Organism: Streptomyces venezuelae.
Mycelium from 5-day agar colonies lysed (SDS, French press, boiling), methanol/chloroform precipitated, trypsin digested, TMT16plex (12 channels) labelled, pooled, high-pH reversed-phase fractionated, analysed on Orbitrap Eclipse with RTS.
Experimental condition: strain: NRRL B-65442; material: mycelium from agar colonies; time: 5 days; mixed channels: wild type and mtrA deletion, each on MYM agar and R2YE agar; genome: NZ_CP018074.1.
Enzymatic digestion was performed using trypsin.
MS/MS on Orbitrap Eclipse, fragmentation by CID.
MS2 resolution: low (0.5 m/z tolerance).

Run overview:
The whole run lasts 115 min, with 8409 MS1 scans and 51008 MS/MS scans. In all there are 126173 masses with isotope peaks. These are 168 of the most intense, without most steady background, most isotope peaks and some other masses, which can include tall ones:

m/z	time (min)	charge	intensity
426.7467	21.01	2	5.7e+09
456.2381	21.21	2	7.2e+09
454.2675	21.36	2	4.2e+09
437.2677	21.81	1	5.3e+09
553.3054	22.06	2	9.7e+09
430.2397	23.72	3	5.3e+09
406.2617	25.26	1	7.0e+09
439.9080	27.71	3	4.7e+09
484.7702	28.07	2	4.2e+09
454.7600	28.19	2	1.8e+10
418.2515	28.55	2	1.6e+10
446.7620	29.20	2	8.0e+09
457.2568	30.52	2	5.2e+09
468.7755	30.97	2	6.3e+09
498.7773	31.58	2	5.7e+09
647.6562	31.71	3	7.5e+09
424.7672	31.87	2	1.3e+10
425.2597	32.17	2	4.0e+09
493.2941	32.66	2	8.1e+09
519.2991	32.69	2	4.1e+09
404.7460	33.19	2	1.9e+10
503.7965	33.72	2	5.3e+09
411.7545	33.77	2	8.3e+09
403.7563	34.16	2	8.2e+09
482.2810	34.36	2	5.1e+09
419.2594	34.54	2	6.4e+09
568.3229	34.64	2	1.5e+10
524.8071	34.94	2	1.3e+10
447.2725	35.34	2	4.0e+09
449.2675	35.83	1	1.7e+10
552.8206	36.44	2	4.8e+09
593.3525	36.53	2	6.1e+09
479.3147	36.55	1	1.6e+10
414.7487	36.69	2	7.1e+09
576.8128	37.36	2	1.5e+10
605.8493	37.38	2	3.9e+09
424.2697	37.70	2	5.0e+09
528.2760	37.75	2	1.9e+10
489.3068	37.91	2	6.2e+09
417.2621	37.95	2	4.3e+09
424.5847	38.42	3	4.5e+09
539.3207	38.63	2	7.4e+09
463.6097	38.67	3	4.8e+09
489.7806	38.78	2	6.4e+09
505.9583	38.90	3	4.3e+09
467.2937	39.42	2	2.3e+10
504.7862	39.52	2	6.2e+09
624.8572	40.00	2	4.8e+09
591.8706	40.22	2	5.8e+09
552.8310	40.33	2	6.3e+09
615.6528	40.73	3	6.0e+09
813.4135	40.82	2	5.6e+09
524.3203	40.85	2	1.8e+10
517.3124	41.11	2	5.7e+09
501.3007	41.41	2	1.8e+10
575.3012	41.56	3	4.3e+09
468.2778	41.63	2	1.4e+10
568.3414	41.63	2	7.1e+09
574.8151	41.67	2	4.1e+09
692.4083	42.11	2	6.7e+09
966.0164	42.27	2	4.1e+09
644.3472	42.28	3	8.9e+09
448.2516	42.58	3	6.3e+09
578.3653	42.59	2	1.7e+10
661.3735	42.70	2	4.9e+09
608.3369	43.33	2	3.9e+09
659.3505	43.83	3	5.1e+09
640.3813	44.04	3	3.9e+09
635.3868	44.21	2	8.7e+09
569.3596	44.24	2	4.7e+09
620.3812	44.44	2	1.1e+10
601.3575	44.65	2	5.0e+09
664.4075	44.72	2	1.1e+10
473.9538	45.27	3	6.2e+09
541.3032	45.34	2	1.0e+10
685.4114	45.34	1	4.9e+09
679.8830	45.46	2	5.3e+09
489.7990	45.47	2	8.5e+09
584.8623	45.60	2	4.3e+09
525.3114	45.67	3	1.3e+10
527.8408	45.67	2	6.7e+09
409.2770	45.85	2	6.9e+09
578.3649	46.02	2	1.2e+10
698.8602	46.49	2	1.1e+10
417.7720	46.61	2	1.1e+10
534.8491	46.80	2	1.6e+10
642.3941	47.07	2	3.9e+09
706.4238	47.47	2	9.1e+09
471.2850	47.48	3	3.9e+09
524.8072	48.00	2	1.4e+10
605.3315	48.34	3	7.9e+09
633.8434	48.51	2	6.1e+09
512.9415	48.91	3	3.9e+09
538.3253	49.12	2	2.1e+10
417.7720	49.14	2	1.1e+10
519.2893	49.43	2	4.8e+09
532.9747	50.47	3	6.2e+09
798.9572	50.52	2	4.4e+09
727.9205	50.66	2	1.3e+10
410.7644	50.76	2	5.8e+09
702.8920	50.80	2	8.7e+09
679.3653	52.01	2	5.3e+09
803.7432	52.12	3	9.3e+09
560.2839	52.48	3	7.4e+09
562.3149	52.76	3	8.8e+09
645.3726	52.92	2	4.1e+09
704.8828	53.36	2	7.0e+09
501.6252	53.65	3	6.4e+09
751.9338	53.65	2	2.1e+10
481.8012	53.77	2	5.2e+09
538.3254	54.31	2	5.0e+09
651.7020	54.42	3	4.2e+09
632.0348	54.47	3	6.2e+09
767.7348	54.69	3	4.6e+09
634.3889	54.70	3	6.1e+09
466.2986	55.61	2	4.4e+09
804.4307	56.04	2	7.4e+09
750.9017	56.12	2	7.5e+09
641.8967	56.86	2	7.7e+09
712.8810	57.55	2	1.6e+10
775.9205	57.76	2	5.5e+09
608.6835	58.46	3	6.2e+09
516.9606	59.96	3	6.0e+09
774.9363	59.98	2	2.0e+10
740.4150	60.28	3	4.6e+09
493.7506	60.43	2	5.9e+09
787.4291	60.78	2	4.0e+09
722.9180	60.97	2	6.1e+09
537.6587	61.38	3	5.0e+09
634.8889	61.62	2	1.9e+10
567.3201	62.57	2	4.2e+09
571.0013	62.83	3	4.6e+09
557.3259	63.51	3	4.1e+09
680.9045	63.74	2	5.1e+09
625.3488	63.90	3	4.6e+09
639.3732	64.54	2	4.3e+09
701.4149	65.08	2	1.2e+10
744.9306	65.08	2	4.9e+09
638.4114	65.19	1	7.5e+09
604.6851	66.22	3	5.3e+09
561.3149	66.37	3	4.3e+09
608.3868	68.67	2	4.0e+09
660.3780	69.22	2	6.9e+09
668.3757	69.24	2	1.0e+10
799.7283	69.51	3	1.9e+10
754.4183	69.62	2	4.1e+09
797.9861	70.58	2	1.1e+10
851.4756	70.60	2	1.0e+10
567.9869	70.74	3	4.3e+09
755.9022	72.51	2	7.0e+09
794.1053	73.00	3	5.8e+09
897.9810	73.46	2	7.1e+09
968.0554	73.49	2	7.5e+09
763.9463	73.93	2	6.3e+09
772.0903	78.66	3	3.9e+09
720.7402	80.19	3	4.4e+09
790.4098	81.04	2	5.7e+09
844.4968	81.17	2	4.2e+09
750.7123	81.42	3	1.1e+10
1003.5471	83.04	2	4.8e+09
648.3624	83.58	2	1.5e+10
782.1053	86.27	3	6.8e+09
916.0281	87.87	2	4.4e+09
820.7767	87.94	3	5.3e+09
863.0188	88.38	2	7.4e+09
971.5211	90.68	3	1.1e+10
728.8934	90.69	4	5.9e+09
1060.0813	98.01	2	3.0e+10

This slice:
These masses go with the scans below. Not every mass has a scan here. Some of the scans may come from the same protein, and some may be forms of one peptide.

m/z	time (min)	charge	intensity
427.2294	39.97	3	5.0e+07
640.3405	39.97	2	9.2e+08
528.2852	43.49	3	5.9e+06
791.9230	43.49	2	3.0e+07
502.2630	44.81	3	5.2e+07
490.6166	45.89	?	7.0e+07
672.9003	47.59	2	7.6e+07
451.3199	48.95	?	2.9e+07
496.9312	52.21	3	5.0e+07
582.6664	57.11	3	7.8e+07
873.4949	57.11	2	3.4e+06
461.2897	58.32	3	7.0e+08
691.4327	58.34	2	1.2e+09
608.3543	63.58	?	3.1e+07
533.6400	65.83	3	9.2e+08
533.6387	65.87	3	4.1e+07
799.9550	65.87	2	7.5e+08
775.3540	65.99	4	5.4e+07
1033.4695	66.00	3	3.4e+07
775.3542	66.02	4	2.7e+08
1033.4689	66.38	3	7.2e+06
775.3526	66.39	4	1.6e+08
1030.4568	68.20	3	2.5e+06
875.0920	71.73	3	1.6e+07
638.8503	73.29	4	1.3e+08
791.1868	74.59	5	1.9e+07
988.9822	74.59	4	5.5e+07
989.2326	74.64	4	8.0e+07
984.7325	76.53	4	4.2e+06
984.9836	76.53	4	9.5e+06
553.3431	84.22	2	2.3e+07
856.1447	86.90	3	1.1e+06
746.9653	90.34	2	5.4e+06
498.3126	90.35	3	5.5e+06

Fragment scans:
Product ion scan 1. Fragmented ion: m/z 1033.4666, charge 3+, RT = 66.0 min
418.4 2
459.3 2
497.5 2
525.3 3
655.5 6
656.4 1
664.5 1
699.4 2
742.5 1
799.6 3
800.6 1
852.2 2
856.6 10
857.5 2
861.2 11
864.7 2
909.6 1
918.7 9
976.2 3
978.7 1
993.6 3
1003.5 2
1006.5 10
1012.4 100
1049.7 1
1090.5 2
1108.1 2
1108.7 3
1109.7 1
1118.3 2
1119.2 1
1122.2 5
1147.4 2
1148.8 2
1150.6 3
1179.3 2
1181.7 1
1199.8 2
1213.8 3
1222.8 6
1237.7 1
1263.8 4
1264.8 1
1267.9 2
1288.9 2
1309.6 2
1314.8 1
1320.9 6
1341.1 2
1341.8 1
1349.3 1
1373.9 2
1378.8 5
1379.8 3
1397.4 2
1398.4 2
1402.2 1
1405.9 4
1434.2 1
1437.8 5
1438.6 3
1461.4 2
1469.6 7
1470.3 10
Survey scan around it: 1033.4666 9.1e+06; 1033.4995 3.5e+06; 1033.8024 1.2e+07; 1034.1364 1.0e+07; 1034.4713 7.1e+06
Best hit: [TMTpro]-LM[Oxidation]VAENAVDDC[Carbamidomethyl]YC[Carbamidomethyl]EDHGGSPVGLGGR [very strong, 99%]
Source protein: Terpene synthase (DEJ51_32240, A0A5P2DT27)
Assigned peaks: 459.3: y5, 497.5: y11²⁺, 655.5: y7, 656.4: y7+i, 799.6: y9, 800.6: y9+i, 856.6: y10, 857.5: y10+i, 861.2: y16²⁺, 918.7: y17²⁺, 976.2: y18²⁺, 993.6: y11, 1108.7: y12, 1109.7: y12+i, 1122.2: b16²⁺, 1148.8: b8, 1150.6: b17²⁺, 1179.3: b18²⁺, 1222.8: b19²⁺, 1237.7: y13, 1263.8: b9, 1264.8: b9+i, 1320.9: b21²⁺, 1378.8: b10, 1379.8: b10+i, 1405.9: b23²⁺

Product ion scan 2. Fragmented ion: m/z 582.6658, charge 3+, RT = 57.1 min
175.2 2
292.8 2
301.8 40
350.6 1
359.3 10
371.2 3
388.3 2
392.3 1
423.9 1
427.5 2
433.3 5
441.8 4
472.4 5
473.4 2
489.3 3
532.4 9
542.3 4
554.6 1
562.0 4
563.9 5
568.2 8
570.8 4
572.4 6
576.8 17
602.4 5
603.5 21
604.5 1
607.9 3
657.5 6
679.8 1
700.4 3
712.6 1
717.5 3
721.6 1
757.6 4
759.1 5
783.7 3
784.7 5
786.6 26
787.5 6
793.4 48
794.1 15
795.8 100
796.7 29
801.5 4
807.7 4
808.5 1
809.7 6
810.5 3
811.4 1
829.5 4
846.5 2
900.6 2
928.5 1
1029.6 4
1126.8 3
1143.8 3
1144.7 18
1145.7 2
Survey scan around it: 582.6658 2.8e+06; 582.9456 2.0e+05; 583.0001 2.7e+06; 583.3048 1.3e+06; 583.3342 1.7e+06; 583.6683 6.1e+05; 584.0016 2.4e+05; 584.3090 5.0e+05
Best hit: [TMTpro]-QVAPTVEDLTGRR [very strong, 99%]
Source protein: VWFA domain-containing protein (DEJ46_26160, A0A5P2AV55)
Assigned peaks: 175.2: y1, 301.8: y5²⁺, 359.3: y6²⁺, 371.2: y3-NH3, 388.3: y3, 433.3: b1, 472.4: y4-NH3, 473.4: y4-NH3+i, 489.3: y4, 532.4: b2, 572.4: y10²⁺, 576.8: parent-H2O³⁺, 602.4: y5, 603.5: b3, 604.5: b3+i, 607.9: y11²⁺, 657.5: y12²⁺, 717.5: y6, 786.6: b12²⁺, 801.5: b5, 829.5: y7-NH3, 846.5: y7, 900.6: b6, 1029.6: b7, 1143.8: y10, 1144.7: b8, 1145.7: b8+i

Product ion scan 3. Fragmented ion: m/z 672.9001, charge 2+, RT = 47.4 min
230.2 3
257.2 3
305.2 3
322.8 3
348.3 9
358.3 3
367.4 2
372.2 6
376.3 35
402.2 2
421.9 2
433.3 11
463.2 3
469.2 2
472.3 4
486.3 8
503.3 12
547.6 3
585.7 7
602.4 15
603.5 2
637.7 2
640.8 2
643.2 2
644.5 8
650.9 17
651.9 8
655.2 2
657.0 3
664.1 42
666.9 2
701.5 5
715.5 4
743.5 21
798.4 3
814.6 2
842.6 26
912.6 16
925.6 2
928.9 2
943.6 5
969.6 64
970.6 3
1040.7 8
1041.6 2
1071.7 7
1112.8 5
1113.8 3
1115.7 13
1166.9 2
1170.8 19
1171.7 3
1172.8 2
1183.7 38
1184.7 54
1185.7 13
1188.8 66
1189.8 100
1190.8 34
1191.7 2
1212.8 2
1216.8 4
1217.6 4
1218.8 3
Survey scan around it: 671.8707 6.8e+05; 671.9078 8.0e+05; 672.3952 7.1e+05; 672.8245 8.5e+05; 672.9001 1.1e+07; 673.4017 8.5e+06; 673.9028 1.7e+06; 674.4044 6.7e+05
Best hit: [TMTpro]-AGPNVVTQVR [very strong, 99%]
Source protein: Large ribosomal subunit protein uL3 (rplC, A0A5P2B2D1)
Assigned peaks: 257.2: y2-NH3, 348.3: a1, 376.3: b1, 433.3: b2, 486.3: y4-NH3, 503.3: y4, 602.4: y5, 603.5: y5+i, 644.5: b4, 664.1: parent-H2O²⁺, 701.5: y6, 715.5: a5, 743.5: b5, 798.4: y7-NH3, 842.6: b6, 912.6: y8, 925.6: b7-H2O, 943.6: b7, 969.6: y9, 970.6: y9+i, 1071.7: b8, 1170.8: b9, 1171.7: b9+i

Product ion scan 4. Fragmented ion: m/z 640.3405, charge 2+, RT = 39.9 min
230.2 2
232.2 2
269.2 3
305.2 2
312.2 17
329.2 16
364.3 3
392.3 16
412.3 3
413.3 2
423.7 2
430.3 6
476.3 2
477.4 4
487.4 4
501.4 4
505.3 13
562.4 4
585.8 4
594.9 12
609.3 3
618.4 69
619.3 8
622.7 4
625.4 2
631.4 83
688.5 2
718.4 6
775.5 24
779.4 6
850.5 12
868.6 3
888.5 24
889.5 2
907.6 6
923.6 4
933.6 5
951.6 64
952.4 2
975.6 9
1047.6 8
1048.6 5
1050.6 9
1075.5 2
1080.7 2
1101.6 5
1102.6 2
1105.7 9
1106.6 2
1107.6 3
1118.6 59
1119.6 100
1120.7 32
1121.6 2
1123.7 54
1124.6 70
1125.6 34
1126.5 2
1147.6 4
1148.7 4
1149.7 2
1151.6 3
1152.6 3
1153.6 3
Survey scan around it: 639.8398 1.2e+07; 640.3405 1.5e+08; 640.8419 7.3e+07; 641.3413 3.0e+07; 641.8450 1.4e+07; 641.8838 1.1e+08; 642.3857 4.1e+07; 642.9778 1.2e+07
Best hit: [TMTpro]-SIGGC[Carbamidomethyl]ATPGR [very strong, 99%]
Source protein: Large ribosomal subunit protein uL3 (rplC, A0A5P2B2D1)
Assigned peaks: 232.2: y2, 312.2: y3-NH3, 329.2: y3, 364.3: a1, 392.3: b1, 412.3: y4-H2O, 430.3: y4, 477.4: a2, 487.4: b2-H2O, 501.4: y5, 505.3: b2, 562.4: b3, 631.4: parent-H2O²⁺, 718.4: y7, 775.5: y8, 779.4: b5, 850.5: b6, 888.5: y9, 889.5: y9+i, 923.6: a7, 933.6: b7-H2O, 951.6: b7, 952.4: b7+i, 1048.6: b8, 1105.7: b9, 1106.6: b9+i

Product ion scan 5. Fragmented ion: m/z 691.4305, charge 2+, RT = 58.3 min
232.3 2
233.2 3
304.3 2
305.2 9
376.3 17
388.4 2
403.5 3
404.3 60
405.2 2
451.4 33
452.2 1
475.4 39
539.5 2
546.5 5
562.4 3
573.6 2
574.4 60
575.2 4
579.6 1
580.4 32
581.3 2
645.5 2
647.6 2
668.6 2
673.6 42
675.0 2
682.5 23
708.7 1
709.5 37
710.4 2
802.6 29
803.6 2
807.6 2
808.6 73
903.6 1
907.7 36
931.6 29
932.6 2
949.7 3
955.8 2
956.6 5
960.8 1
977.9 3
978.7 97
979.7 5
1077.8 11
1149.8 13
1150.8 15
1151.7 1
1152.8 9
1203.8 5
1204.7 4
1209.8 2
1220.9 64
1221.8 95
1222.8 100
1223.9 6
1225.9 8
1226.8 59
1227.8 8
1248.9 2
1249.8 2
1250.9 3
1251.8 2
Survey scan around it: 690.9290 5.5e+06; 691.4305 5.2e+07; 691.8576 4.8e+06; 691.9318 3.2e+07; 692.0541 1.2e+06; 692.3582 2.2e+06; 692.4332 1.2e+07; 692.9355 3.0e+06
Best hit: [TMTpro]-VAVVEEK[TMTpro] [very strong, 99%]
Source protein: Dihydrolipoyl dehydrogenase (lpdA, A0A5P2CEP3)
Assigned peaks: 376.3: a1, 404.3: b1, 405.2: b1+i, 451.4: y1, 475.4: b2, 546.5: a3, 562.4: y2-H2O, 574.4: b3, 575.2: b3+i, 580.4: y2, 581.3: y2+i, 673.6: b4, 682.5: parent-H2O²⁺, 709.5: y3, 710.4: y3+i, 802.6: b5, 803.6: b5+i, 808.6: y4, 907.7: y5, 931.6: b6, 932.6: b6+i, 978.7: y6, 979.7: y6+i

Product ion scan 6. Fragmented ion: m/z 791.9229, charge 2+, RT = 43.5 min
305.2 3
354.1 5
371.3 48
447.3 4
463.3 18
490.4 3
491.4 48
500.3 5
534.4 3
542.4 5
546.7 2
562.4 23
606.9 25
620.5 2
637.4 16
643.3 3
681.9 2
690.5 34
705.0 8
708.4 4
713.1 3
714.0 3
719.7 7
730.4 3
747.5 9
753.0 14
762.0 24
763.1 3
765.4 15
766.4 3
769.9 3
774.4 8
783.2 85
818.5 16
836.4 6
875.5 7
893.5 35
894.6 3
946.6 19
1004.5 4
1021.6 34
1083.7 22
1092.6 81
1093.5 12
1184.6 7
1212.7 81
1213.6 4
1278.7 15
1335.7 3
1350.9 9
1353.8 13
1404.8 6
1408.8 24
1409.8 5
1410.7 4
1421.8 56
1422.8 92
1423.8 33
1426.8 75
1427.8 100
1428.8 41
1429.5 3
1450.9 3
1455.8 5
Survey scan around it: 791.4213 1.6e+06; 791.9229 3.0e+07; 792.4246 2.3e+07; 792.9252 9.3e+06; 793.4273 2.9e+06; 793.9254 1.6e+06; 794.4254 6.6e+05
Best hit: [TMTpro]-WAQGAGAHEPVR [very strong, 99%]
Source protein: Type VI secretion protein (DEJ46_18485, A0A5P2AS55)
Assigned peaks: 371.3: y3, 447.3: y9²⁺, 463.3: a1, 491.4: b1, 500.3: y4, 534.4: a2, 542.4: b8²⁺, 562.4: b2, 606.9: b9²⁺, 620.5: y5-NH3, 637.4: y5, 690.5: b3, 705.0: b11²⁺, 708.4: y6, 730.4: b4-NH3, 747.5: b4, 765.4: y7, 766.4: y7+i, 783.2: parent-H2O²⁺, 818.5: b5, 836.4: y8, 893.5: y9, 894.6: y9+i, 946.6: b7, 1004.5: y10-NH3, 1021.6: y10, 1083.7: b8, 1092.6: y11, 1093.5: y11+i, 1184.6: a9, 1212.7: b9, 1213.6: b9+i, 1408.8: b11, 1409.8: b11+i

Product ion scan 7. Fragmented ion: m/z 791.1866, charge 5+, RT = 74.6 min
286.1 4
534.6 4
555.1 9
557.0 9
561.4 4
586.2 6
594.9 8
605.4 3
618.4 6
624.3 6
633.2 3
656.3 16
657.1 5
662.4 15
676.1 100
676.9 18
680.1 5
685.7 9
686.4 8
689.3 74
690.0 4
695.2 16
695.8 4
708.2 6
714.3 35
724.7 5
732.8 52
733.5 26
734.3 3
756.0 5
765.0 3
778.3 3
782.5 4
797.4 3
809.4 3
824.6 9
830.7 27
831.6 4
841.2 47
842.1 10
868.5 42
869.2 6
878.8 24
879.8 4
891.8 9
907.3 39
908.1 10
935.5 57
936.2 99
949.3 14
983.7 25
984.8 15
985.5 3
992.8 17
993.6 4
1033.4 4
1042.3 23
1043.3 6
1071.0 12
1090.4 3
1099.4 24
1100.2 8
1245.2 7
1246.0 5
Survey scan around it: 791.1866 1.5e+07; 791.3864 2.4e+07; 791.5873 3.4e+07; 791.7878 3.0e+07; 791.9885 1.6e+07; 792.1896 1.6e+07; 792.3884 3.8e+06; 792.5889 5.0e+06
Best hit: [TMTpro]-QFN[Deamidated]NFRPC[Carbamidomethyl]PTITDSVGGYELPADLHAQPAM[Oxidation]QR [moderate, 70%]; else [TMTpro]-QFNN[Deamidated]FRPC[Carbamidomethyl]PTITDSVGGYELPADLHAQPAM[Oxidation]QR [very weak, 15%]; else [TMTpro]-Q[Deamidated]FNNFRPC[Carbamidomethyl]PTITDSVGGYELPADLHAQPAM[Oxidation]QR [very weak, 15%]
Positional isomers that this scan does not fully resolve.
Source protein: Terpene synthase (DEJ51_32240, A0A5P2DT27)
Assigned peaks (first sequence): 286.1: y2-NH3, 557.0: b6²⁺, 676.1: y12²⁺, 685.7: b8²⁺, 695.2: b3, 732.8: y13²⁺, 809.4: b4, 841.2: b11²⁺, 878.8: y15²⁺, 891.8: b12²⁺, 907.3: y16²⁺, 935.5: y17²⁺, 949.3: b13²⁺, 992.8: b14²⁺, 1042.3: b15²⁺, 1071.0: b16²⁺, 1099.4: b17²⁺, 1245.2: b19²⁺

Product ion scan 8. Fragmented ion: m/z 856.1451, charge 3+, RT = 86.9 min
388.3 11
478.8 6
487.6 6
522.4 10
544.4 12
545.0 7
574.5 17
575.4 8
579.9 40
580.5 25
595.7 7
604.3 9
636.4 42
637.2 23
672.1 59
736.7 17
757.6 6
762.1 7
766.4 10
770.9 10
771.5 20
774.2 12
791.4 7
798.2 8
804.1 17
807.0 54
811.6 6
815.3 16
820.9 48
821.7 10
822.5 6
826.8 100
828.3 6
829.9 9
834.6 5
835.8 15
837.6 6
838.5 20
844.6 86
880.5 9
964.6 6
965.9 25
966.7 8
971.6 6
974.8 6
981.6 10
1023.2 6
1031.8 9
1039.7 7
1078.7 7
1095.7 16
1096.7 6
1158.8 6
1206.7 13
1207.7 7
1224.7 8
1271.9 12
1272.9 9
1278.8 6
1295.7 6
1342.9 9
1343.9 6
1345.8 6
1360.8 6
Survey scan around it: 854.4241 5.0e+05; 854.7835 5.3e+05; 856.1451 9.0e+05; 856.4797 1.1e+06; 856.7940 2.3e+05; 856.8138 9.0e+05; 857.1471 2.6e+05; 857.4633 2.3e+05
Best hit: [TMTpro]-QILVSELALAENTNEDK[TMTpro]A [strong, 90%]
Source protein: RNA polymerase-binding transcription factor CarD (DEJ46_18060, A0A5P2CIQ8)
Assigned peaks: 522.4: y2, 544.4: b7²⁺, 579.9: b8²⁺, 636.4: b9²⁺, 672.1: b10²⁺, 736.7: b11²⁺, 766.4: y4, 880.5: y5, 964.6: y6-NH3, 965.9: b15²⁺, 974.8: b6, 981.6: y6, 1023.2: b16²⁺, 1095.7: y7, 1096.7: y7+i, 1158.8: b8, 1206.7: y8-H2O, 1224.7: y8, 1271.9: b9, 1272.9: b9+i, 1295.7: y9, 1342.9: b10, 1343.9: b10+i

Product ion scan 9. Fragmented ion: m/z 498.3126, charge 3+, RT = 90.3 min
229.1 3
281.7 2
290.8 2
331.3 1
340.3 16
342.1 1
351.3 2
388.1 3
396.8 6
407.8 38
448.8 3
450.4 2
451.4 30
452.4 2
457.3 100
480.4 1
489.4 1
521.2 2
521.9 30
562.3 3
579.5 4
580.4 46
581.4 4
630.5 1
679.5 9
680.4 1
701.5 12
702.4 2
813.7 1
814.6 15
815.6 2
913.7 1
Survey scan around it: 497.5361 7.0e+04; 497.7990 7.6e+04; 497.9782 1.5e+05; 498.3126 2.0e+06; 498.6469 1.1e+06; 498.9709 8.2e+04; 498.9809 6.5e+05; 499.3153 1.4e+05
Best hit: [TMTpro]-EVAPLVEK[TMTpro] [strong, 90%]
Source protein: Non-ribosomal peptide synthetase condensation domain protein (DEJ46_21870, A0A5P2AT05)
Assigned peaks: 340.3: y3²⁺, 351.3: b4²⁺, 396.8: y4²⁺, 407.8: b5²⁺, 451.4: y1, 452.4: y1+i, 457.3: b6²⁺, 562.3: y2-H2O, 580.4: y2, 581.4: y2+i, 679.5: y3, 680.4: y3+i, 701.5: b4, 702.4: b4+i, 814.6: b5, 815.6: b5+i, 913.7: b6

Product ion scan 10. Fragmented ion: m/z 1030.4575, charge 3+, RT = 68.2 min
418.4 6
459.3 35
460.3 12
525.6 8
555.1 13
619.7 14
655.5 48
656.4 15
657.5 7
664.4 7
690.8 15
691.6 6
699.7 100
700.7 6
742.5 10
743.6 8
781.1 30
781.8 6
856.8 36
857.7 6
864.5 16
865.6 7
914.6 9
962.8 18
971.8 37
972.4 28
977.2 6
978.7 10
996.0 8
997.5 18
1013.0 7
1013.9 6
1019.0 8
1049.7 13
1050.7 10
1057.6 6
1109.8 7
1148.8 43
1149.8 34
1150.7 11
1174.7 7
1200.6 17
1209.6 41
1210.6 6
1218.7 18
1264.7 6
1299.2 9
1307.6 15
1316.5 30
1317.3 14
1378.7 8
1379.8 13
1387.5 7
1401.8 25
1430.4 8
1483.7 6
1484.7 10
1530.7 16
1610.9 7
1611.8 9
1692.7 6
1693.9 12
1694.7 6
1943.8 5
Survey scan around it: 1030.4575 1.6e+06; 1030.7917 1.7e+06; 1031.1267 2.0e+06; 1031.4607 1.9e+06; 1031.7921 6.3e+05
Against scan 1, this peptide measures about 9.03 Da lighter. Recurring here: scan 1's b8, b10, y5 and y7. Moved by the same mass, divided by the ion's charge: that scan's b18²⁺ to 1174.7, b21²⁺ to 1316.5, y18²⁺ to 971.8.
Best hit: [TMTpro]-LM[Oxidation]VAENAVDDC[Trioxidation]YC[Carbamidomethyl]EDHGGSPVGLGGR [strong, 85%]
Source protein: Terpene synthase (DEJ51_32240, A0A5P2DT27)
Assigned peaks: 418.4: b1, 459.3: y5, 460.3: y5+i, 525.6: b7²⁺, 555.1: y12²⁺, 619.7: y13²⁺, 655.5: y7, 656.4: y7+i, 664.4: b3, 699.7: y14²⁺, 742.5: y8, 781.1: y15²⁺, 856.8: y16²⁺ or y10, 864.5: b5, 865.6: b5+i, 962.8: y18-H2O²⁺ or y18-NH3²⁺, 971.8: y18²⁺, 978.7: b6, 1049.7: b7, 1050.7: b7+i, 1148.8: b8, 1149.8: b8+i, 1174.7: b18²⁺, 1316.5: b21²⁺, 1378.7: b10, 1692.7: b12

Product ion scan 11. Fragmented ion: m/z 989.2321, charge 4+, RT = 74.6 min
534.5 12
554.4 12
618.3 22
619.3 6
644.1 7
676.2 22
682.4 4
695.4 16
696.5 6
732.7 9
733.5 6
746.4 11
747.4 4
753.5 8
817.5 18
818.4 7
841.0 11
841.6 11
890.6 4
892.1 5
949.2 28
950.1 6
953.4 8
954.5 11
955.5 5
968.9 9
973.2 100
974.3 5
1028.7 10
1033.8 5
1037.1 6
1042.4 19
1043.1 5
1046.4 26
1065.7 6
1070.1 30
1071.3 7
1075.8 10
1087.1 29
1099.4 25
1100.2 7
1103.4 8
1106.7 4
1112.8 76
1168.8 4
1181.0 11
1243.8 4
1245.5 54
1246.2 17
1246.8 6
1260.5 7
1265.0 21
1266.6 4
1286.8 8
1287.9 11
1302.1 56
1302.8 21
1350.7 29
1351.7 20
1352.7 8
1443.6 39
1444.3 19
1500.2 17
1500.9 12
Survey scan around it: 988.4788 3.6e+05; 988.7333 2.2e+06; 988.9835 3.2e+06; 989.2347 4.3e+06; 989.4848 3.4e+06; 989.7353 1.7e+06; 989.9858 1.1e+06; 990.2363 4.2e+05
Best hit: [TMTpro]-QFN[Deamidated]NFRPC[Carbamidomethyl]PTITDSVGGYELPADLHAQPAM[Oxidation]QR isolated at M+2 [moderate, 65%]; else [TMTpro]-Q[Deamidated]FNNFRPC[Carbamidomethyl]PTITDSVGGYELPADLHAQPAM[Oxidation]QR isolated at M+2 [very weak, 15%]; else [TMTpro]-QFNN[Deamidated]FRPC[Carbamidomethyl]PTITDSVGGYELPADLHAQPAM[Oxidation]QR isolated at M+2 [very weak, 5%]
Source protein: Terpene synthase (DEJ51_32240, A0A5P2DT27)
Assigned peaks (first sequence): 534.5: y9²⁺, 618.3: y5, 619.3: y5+i, 676.2: y12²⁺, 695.4: b3, 696.5: b3+i, 732.7: y13²⁺, 746.4: y6, 747.4: y6+i, 817.5: y7, 818.4: y7+i, 841.0: b11²⁺, 949.2: b13²⁺, 954.5: y8, 955.5: y8+i, 1028.7: y19²⁺, 1099.4: b17²⁺, 1112.8: b6, 1181.0: b18²⁺, 1243.8: y23²⁺, 1245.5: b19²⁺, 1302.1: b20²⁺, 1350.7: y12, 1443.6: b23²⁺, 1500.2: b24²⁺

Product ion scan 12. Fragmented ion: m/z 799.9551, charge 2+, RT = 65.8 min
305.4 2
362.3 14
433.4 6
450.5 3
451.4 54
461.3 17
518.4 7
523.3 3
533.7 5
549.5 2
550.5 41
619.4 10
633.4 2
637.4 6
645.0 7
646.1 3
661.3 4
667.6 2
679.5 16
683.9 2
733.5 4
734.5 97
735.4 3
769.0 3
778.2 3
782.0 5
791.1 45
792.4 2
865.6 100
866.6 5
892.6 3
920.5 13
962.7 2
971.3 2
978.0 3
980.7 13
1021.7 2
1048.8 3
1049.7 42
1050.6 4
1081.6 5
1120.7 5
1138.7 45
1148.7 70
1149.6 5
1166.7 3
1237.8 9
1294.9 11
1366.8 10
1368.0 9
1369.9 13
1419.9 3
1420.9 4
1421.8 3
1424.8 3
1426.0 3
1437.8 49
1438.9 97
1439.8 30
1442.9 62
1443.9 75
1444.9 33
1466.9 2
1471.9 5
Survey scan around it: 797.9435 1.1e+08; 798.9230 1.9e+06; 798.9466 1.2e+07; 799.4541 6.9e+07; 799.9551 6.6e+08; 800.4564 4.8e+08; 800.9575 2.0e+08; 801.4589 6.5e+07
Best hit: [TMTpro]-GVGTDWEVK[TMTpro] [very strong, 99%]
Source protein: VWFA domain-containing protein (DEJ46_26160, A0A5P2AV55)
Assigned peaks: 362.3: b1, 451.4: y1, 461.3: b2, 518.4: b3, 550.5: y2, 619.4: b4 or y8²⁺, 679.5: y3, 734.5: b5, 735.4: b5+i, 791.1: parent-H2O²⁺, 865.6: y4, 866.6: y4+i, 892.6: a6, 920.5: b6, 962.7: y5-H2O, 980.7: y5, 1049.7: b7, 1050.6: b7+i, 1081.6: y6, 1138.7: y7, 1148.7: b8, 1149.6: b8+i, 1237.8: y8

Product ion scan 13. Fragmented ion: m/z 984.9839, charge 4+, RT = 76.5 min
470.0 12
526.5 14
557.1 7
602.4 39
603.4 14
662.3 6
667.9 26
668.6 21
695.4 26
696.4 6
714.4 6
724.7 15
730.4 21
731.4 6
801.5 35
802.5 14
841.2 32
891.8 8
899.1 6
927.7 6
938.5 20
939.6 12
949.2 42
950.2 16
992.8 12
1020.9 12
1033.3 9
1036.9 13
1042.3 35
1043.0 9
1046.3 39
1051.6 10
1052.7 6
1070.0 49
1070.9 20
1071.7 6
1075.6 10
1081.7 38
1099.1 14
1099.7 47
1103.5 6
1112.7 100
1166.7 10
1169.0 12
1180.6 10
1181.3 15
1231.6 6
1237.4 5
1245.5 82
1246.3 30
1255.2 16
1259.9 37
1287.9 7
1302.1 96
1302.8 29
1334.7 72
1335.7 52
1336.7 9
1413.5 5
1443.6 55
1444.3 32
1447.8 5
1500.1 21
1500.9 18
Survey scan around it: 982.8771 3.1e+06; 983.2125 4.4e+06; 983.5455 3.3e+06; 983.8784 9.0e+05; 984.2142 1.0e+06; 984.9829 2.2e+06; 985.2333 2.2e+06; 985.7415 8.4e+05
Best hit: [TMTpro]-QFN[Deamidated]NFRPC[Carbamidomethyl]PTITDSVGGYELPADLHAQPAMQR isolated at M+1 [moderate, 70%]; else [TMTpro]-Q[Deamidated]FNNFRPC[Carbamidomethyl]PTITDSVGGYELPADLHAQPAMQR isolated at M+1 [very weak, 15%]; else [TMTpro]-QFNN[Deamidated]FRPC[Carbamidomethyl]PTITDSVGGYELPADLHAQPAMQR isolated at M+1 [very weak, 5%]
Source protein: Terpene synthase (DEJ51_32240, A0A5P2DT27)
Assigned peaks (first sequence): 470.0: y8²⁺, 526.5: y9²⁺, 557.1: b6²⁺, 602.4: y5, 603.4: y5+i, 667.9: y12²⁺, 695.4: b3, 696.4: b3+i, 724.7: y13²⁺, 730.4: y6, 731.4: y6+i, 801.5: y7, 802.5: y7+i, 841.2: b11²⁺, 891.8: b12²⁺, 899.1: y16²⁺, 927.7: y17²⁺, 938.5: y8, 939.6: y8+i, 949.2: b13²⁺, 992.8: b14²⁺, 1020.9: y19²⁺, 1042.3: b15²⁺, 1051.6: y9, 1052.7: y9+i, 1099.1: b17²⁺, 1112.7: b6, 1166.7: y10, 1180.6: b18²⁺, 1245.5: b19²⁺, 1302.1: b20²⁺, 1334.7: y12, 1335.7: y12+i, 1443.6: b23²⁺, 1447.8: y13, 1500.1: b24²⁺

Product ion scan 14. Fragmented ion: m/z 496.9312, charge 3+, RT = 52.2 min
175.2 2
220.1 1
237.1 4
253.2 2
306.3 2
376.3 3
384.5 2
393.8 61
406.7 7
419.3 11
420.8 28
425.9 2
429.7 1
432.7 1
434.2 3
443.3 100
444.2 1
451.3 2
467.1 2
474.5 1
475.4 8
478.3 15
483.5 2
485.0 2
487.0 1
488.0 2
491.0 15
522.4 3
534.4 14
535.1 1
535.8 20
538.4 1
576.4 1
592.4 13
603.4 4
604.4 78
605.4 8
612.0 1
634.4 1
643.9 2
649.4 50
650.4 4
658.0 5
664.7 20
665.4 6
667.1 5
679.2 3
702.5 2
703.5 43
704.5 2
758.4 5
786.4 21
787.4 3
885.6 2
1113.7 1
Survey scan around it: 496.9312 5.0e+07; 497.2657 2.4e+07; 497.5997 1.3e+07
Best hit: [TMTpro]-AVEVHN[Deamidated]DLMR [very strong, 99%]
Source protein: Terpene synthase (DEJ51_32240, A0A5P2DT27)
Assigned peaks: 376.3: b1, 393.8: y6²⁺, 419.3: y3, 420.8: b5²⁺, 443.3: y7²⁺, 475.4: b2, 478.3: b6²⁺, 491.0: parent-H2O³⁺, 534.4: y4, 535.8: b7²⁺, 592.4: b8²⁺, 604.4: b3, 605.4: b3+i, 649.4: y5, 650.4: y5+i, 658.0: b9²⁺, 703.5: b4, 704.5: b4+i, 786.4: y6, 787.4: y6+i, 885.6: y7

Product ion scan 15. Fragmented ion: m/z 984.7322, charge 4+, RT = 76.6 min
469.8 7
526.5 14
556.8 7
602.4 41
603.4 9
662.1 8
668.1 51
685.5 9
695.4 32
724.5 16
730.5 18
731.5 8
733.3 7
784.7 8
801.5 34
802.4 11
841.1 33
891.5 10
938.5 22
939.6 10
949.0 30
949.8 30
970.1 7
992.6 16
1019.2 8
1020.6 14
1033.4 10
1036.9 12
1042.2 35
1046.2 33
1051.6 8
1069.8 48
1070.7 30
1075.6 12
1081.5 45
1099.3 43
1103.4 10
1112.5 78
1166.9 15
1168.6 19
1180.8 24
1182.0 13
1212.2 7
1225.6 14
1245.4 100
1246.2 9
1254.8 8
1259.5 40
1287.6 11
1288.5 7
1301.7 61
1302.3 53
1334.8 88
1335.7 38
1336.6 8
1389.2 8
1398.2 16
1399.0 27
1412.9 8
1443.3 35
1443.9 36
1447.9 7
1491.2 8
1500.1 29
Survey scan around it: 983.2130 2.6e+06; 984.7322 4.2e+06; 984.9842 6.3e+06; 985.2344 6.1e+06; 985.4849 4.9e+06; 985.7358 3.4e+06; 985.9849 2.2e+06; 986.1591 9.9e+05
Best hit: [TMTpro]-QFN[Deamidated]NFRPC[Carbamidomethyl]PTITDSVGGYELPADLHAQPAMQR [moderate, 70%]; else [TMTpro]-Q[Deamidated]FNNFRPC[Carbamidomethyl]PTITDSVGGYELPADLHAQPAMQR [very weak, 20%]; else [TMTpro]-QFNN[Deamidated]FRPC[Carbamidomethyl]PTITDSVGGYELPADLHAQPAMQR [very weak, 5%]
Positional isomers that this scan does not fully resolve.
Source protein: Terpene synthase (DEJ51_32240, A0A5P2DT27)
Assigned peaks (first sequence): 469.8: y8²⁺, 526.5: y9²⁺, 556.8: b6²⁺, 602.4: y5, 603.4: y5+i, 668.1: y12²⁺, 685.5: b8²⁺, 695.4: b3, 724.5: y13²⁺, 730.5: y6, 731.5: y6+i, 801.5: y7, 802.4: y7+i, 841.1: b11²⁺, 891.5: b12²⁺, 938.5: y8, 939.6: y8+i, 949.0: b13²⁺, 992.6: b14²⁺, 1020.6: y19²⁺, 1042.2: b15²⁺, 1046.2: b25³⁺, 1051.6: y9, 1081.5: y29³⁺, 1099.3: b17²⁺, 1112.5: b27³⁺ or b6, 1168.6: b29³⁺ or y31³⁺, 1180.8: b18²⁺, 1212.2: b30³⁺, 1245.4: b19²⁺, 1254.8: b31³⁺, 1301.7: b20²⁺, 1334.8: y12, 1335.7: y12+i, 1412.9: y26²⁺, 1443.3: b23²⁺, 1447.9: y13, 1500.1: b24²⁺

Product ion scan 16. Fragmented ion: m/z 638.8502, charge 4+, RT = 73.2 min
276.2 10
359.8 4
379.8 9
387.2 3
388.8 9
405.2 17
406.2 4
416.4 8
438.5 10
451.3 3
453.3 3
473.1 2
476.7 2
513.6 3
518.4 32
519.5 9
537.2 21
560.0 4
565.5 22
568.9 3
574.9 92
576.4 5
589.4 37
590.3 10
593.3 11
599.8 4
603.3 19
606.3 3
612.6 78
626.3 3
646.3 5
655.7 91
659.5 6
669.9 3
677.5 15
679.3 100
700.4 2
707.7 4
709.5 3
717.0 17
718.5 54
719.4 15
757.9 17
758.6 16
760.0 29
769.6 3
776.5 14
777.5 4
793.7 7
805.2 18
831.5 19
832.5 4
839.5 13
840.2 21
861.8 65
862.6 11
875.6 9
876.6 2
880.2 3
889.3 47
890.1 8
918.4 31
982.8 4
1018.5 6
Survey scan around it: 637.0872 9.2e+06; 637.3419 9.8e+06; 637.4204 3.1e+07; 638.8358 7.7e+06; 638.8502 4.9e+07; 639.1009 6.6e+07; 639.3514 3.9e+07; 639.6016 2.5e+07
Best hit: [TMTpro]-VGDTVVYPHHGAALIEAIETR [very strong, 99%]
Source protein: RNA polymerase-binding transcription factor CarD (DEJ46_18060, A0A5P2CIQ8)
Assigned peaks: 276.2: y2, 359.8: y6²⁺, 387.2: y3-H2O, 388.8: b5²⁺, 405.2: y3, 406.2: y3+i, 416.4: y7²⁺, 438.5: b6²⁺, 518.4: y4, 519.5: y4+i, 537.2: b13³⁺, 574.9: b14³⁺, 576.4: b3, 589.4: y5, 590.3: y5+i, 593.3: y16³⁺, 612.6: b15³⁺, 655.7: b16³⁺, 659.5: b4-H2O, 677.5: b4, 679.3: b17³⁺, 709.5: y13²⁺, 717.0: b18³⁺ or y20³⁺, 718.5: y6, 719.4: y6+i, 757.9: y14²⁺, 760.0: b19³⁺, 769.6: b12²⁺, 776.5: b5, 777.5: b5+i, 805.2: b13²⁺, 831.5: y7, 832.5: y7+i, 839.5: y15²⁺, 861.8: b14²⁺, 875.6: b6, 876.6: b6+i, 889.3: y16²⁺, 918.4: b15²⁺, 982.8: b16²⁺

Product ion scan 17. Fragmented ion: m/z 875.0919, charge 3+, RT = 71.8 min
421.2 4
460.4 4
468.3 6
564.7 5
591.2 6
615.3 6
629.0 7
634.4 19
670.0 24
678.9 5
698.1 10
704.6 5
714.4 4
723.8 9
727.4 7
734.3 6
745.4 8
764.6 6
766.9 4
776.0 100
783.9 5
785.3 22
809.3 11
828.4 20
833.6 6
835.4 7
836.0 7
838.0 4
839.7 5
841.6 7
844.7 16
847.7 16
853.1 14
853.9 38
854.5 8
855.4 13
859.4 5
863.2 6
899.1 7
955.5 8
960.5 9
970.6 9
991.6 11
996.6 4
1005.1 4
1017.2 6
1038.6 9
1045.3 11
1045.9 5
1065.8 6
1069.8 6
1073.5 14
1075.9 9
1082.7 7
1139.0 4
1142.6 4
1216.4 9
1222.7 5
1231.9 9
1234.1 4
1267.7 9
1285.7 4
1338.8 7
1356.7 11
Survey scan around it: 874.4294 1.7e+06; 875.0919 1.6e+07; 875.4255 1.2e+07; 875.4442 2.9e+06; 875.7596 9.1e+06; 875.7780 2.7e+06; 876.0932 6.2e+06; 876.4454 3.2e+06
Best hit: [TMTpro]-YM[Oxidation]VAC[Trioxidation]HPDAPSIEHLMLATR [strong, 90%]
Source protein: Terpene synthase (DEJ51_32240, A0A5P2DT27)
Assigned peaks: 460.4: y4, 468.3: b1, 591.2: y5, 615.3: b2, 634.4: y11²⁺, 670.0: y12²⁺, 704.6: y6, 714.4: b3, 776.0: y14²⁺, 785.3: b4, 841.6: y7, 844.7: y15²⁺, 955.5: y17²⁺, 960.5: b14²⁺, 970.6: y8, 1005.1: y18²⁺, 1017.2: b15²⁺, 1073.5: b6, 1082.7: b16²⁺, 1139.0: b17²⁺, 1216.4: b19-H2O²⁺, 1267.7: y11, 1285.7: b8, 1338.8: y12, 1356.7: b9

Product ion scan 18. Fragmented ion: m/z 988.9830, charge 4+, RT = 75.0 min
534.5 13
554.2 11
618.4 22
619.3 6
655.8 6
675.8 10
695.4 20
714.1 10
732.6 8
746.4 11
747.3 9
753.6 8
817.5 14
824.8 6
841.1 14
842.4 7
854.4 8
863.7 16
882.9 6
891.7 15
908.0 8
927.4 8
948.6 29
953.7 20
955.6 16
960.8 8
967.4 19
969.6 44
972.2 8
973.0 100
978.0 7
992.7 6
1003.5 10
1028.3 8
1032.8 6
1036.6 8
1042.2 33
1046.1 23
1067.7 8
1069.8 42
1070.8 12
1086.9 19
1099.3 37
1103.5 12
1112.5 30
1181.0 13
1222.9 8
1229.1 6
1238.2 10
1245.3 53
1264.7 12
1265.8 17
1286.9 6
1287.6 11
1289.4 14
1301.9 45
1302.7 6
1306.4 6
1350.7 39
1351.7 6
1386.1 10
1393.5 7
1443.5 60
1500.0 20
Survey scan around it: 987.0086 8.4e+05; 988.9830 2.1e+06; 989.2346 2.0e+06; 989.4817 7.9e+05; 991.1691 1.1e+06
Best hit: [TMTpro]-QFN[Deamidated]NFRPC[Carbamidomethyl]PTITDSVGGYELPADLHAQPAM[Oxidation]QR isolated at M+1 [weak, 55%]; else [TMTpro]-Q[Deamidated]FNNFRPC[Carbamidomethyl]PTITDSVGGYELPADLHAQPAM[Oxidation]QR isolated at M+1 [very weak, 15%]
Source protein: Terpene synthase (DEJ51_32240, A0A5P2DT27), if the peptide is right
Assigned peaks (first sequence): 534.5: y9²⁺, 618.4: y5, 619.3: y5+i, 695.4: b3, 732.6: y13²⁺, 746.4: y6, 817.5: y7, 841.1: b11²⁺, 891.7: b12²⁺, 992.7: b14²⁺, 1042.2: b15²⁺, 1046.1: b25³⁺, 1067.7: y9, 1069.8: b26³⁺, 1086.9: y29³⁺, 1099.3: b17²⁺, 1112.5: b6 or b27³⁺, 1181.0: b18²⁺, 1245.3: b19²⁺, 1301.9: b20²⁺, 1350.7: y12, 1386.1: b22²⁺, 1443.5: b23²⁺, 1500.0: b24²⁺

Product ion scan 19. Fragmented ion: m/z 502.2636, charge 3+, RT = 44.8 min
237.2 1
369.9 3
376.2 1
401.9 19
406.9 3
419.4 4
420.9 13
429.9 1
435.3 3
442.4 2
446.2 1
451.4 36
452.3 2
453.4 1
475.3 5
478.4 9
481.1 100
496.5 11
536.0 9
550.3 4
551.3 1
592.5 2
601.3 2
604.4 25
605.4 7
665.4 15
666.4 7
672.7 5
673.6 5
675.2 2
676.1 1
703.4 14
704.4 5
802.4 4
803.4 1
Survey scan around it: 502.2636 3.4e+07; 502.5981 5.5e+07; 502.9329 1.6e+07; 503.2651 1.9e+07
Relative to scan 14, this peptide measures about 16.00 Da heavier. The peaks in common include scan 14's b2, b3, b4, b5²⁺, b6²⁺ and b7²⁺. Moved by the same mass, divided by the ion's charge: that scan's y3 to 435.3, y4 to 550.3, y5 to 665.4, y6 to 802.4, y6²⁺ to 401.9.
Best hit: [TMTpro]-AVEVHN[Deamidated]DLM[Oxidation]R [very strong, 98%]
Source protein: Terpene synthase (DEJ51_32240, A0A5P2DT27)
Assigned peaks: 401.9: y6²⁺, 420.9: b5²⁺, 435.3: y3, 451.4: y7²⁺, 475.3: b2, 478.4: b6²⁺, 496.5: parent-H2O³⁺, 536.0: b7²⁺, 550.3: y4, 551.3: y4+i, 604.4: b3, 605.4: b3+i, 665.4: y5, 666.4: y5+i, 703.4: b4, 704.4: b4+i, 802.4: y6, 803.4: y6+i

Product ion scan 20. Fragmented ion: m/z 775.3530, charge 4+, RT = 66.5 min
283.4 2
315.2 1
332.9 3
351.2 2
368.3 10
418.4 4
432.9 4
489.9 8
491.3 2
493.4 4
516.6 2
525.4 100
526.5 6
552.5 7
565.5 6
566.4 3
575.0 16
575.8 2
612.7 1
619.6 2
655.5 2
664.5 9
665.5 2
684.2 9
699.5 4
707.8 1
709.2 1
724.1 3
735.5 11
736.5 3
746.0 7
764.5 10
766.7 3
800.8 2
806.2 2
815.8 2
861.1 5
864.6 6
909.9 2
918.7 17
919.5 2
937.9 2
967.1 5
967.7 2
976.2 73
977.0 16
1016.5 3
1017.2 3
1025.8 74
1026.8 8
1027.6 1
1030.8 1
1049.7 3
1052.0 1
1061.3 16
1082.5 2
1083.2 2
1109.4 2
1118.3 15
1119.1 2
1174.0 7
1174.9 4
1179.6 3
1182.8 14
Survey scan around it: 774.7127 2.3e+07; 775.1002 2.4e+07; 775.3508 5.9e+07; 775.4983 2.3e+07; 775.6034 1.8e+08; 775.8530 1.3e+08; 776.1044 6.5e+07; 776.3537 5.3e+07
Same neutral mass as scan 1, at another charge. Shared peaks include that scan's y7, y16²⁺, y17²⁺ and y18²⁺.
Best hit: [TMTpro]-LM[Oxidation]VAENAVDDC[Carbamidomethyl]YC[Carbamidomethyl]EDHGGSPVGLGGR [very strong, 99%]
Source protein: Terpene synthase (DEJ51_32240, A0A5P2DT27)
Assigned peaks: 368.3: b4²⁺, 418.4: b1, 525.4: b7²⁺, 565.5: b2, 566.4: b2+i, 655.5: y7, 664.5: b3, 665.5: b3+i, 684.2: y19³⁺, 699.5: y14²⁺, 735.5: b4, 736.5: b4+i, 861.1: y16²⁺, 864.6: b5, 918.7: y17²⁺, 976.2: y18²⁺, 1025.8: y19²⁺, 1049.7: b7, 1061.3: y20²⁺, 1118.3: y21²⁺, 1182.8: y22²⁺

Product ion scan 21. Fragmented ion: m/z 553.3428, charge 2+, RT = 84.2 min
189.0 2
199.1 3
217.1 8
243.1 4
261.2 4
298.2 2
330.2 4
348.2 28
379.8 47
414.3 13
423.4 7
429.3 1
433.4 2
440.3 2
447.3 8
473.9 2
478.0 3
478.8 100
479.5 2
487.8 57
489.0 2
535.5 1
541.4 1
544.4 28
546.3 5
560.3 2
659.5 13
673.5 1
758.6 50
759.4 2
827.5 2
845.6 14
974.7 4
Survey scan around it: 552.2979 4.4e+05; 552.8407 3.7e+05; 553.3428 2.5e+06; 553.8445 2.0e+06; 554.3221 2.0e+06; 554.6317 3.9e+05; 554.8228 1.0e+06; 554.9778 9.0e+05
Best hit: [TMTpro]-QILVSEL [very strong, 99%]
Source protein: RNA polymerase-binding transcription factor CarD (DEJ46_18060, A0A5P2CIQ8)
Assigned peaks: 243.1: y2-H2O, 261.2: y2, 330.2: y3-H2O, 348.2: y3, 429.3: y4-H2O, 433.4: b1, 447.3: y4, 544.4: parent-H2O²⁺, 546.3: b2, 659.5: b3, 758.6: b4, 827.5: b5-H2O, 845.6: b5, 974.7: b6

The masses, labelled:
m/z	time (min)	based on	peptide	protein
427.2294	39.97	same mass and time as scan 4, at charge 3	[TMTpro]-SIGGC[Carbamidomethyl]ATPGR	rplC
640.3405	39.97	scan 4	[TMTpro]-SIGGC[Carbamidomethyl]ATPGR	rplC
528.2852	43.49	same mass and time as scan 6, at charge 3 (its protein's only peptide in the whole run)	[TMTpro]-WAQGAGAHEPVR	Type VI secretion protein (A0A5P2AS55) (rests on one peptide)
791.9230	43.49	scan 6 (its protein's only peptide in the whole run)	[TMTpro]-WAQGAGAHEPVR	Type VI secretion protein (A0A5P2AS55) (rests on one peptide)
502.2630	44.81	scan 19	[TMTpro]-AVEVHN[Deamidated]DLM[Oxidation]R	Terpene synthase (A0A5P2DT27)
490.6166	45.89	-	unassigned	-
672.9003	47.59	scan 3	[TMTpro]-AGPNVVTQVR	rplC
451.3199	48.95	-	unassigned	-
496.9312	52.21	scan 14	[TMTpro]-AVEVHN[Deamidated]DLMR	Terpene synthase (A0A5P2DT27)
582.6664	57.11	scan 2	[TMTpro]-QVAPTVEDLTGRR	VWFA domain-containing protein (A0A5P2AV55)
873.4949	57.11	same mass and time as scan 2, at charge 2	[TMTpro]-QVAPTVEDLTGRR	VWFA domain-containing protein (A0A5P2AV55)
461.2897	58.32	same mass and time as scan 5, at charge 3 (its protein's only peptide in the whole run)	[TMTpro]-VAVVEEK[TMTpro]	lpdA (rests on one peptide)
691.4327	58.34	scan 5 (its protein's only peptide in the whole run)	[TMTpro]-VAVVEEK[TMTpro]	lpdA (rests on one peptide)
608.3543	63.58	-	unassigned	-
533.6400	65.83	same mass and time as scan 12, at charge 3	[TMTpro]-GVGTDWEVK[TMTpro]	VWFA domain-containing protein (A0A5P2AV55)
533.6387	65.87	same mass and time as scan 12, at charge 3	[TMTpro]-GVGTDWEVK[TMTpro]	VWFA domain-containing protein (A0A5P2AV55)
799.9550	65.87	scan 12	[TMTpro]-GVGTDWEVK[TMTpro]	VWFA domain-containing protein (A0A5P2AV55)
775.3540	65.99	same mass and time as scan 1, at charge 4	[TMTpro]-LM[Oxidation]VAENAVDDC[Carbamidomethyl]YC[Carbamidomethyl]EDHGGSPVGLGGR	Terpene synthase (A0A5P2DT27)
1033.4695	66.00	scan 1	[TMTpro]-LM[Oxidation]VAENAVDDC[Carbamidomethyl]YC[Carbamidomethyl]EDHGGSPVGLGGR	Terpene synthase (A0A5P2DT27)
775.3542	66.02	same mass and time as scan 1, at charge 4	[TMTpro]-LM[Oxidation]VAENAVDDC[Carbamidomethyl]YC[Carbamidomethyl]EDHGGSPVGLGGR	Terpene synthase (A0A5P2DT27)
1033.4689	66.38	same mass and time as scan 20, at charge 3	[TMTpro]-LM[Oxidation]VAENAVDDC[Carbamidomethyl]YC[Carbamidomethyl]EDHGGSPVGLGGR	Terpene synthase (A0A5P2DT27)
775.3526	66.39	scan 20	[TMTpro]-LM[Oxidation]VAENAVDDC[Carbamidomethyl]YC[Carbamidomethyl]EDHGGSPVGLGGR	Terpene synthase (A0A5P2DT27)
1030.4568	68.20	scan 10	[TMTpro]-LM[Oxidation]VAENAVDDC[Trioxidation]YC[Carbamidomethyl]EDHGGSPVGLGGR	Terpene synthase (A0A5P2DT27)
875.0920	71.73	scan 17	[TMTpro]-YM[Oxidation]VAC[Trioxidation]HPDAPSIEHLMLATR	Terpene synthase (A0A5P2DT27)
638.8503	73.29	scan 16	[TMTpro]-VGDTVVYPHHGAALIEAIETR	RNA polymerase-binding transcription factor CarD (A0A5P2CIQ8)
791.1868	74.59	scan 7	[TMTpro]-QFN[Deamidated]NFRPC[Carbamidomethyl]PTITDSVGGYELPADLHAQPAM[Oxidation]QR (site uncertain)	Terpene synthase (A0A5P2DT27)
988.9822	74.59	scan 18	[TMTpro]-QFN[Deamidated]NFRPC[Carbamidomethyl]PTITDSVGGYELPADLHAQPAM[Oxidation]QR isolated at M+1 (uncertain)	Terpene synthase (A0A5P2DT27), if the peptide is right
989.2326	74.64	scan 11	[TMTpro]-QFN[Deamidated]NFRPC[Carbamidomethyl]PTITDSVGGYELPADLHAQPAM[Oxidation]QR isolated at M+2 (uncertain)	Terpene synthase (A0A5P2DT27)
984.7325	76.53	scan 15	[TMTpro]-QFN[Deamidated]NFRPC[Carbamidomethyl]PTITDSVGGYELPADLHAQPAMQR (site uncertain)	Terpene synthase (A0A5P2DT27)
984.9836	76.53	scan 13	[TMTpro]-QFN[Deamidated]NFRPC[Carbamidomethyl]PTITDSVGGYELPADLHAQPAMQR isolated at M+1 (uncertain)	Terpene synthase (A0A5P2DT27)
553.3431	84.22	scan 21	[TMTpro]-QILVSEL	RNA polymerase-binding transcription factor CarD (A0A5P2CIQ8)
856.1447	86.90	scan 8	[TMTpro]-QILVSELALAENTNEDK[TMTpro]A	RNA polymerase-binding transcription factor CarD (A0A5P2CIQ8)
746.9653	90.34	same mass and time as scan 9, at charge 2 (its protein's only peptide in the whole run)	[TMTpro]-EVAPLVEK[TMTpro]	Non-ribosomal peptide synthetase condensation domain protein (A0A5P2AT05) (rests on one peptide)
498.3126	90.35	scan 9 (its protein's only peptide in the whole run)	[TMTpro]-EVAPLVEK[TMTpro]	Non-ribosomal peptide synthetase condensation domain protein (A0A5P2AT05) (rests on one peptide)

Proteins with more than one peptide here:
- Scans 1, 7, 10, 11, 13, 14, 15, 17, 19 and 20: 4 peptides of Terpene synthase (DEJ51_32240, A0A5P2DT27). These scans cover residues 182-227, 314-345 and 395-404 of its 453 residues. Scan 18 may belong here too.
- Scans 2 and 12: 2 peptides of VWFA domain-containing protein (DEJ46_26160, A0A5P2AV55). These scans cover residues 195-203 and 261-273 of its 444 residues.
- Scans 3 and 4: 2 peptides of Large ribosomal subunit protein uL3 (rplC, A0A5P2B2D1). These scans cover residues 33-42 and 149-158 of its 214 residues.
- Scans 8, 16 and 21: 3 peptides of RNA polymerase-binding transcription factor CarD (DEJ46_18060, A0A5P2CIQ8). These scans cover residues 5-25 and 133-150 of its 160 residues.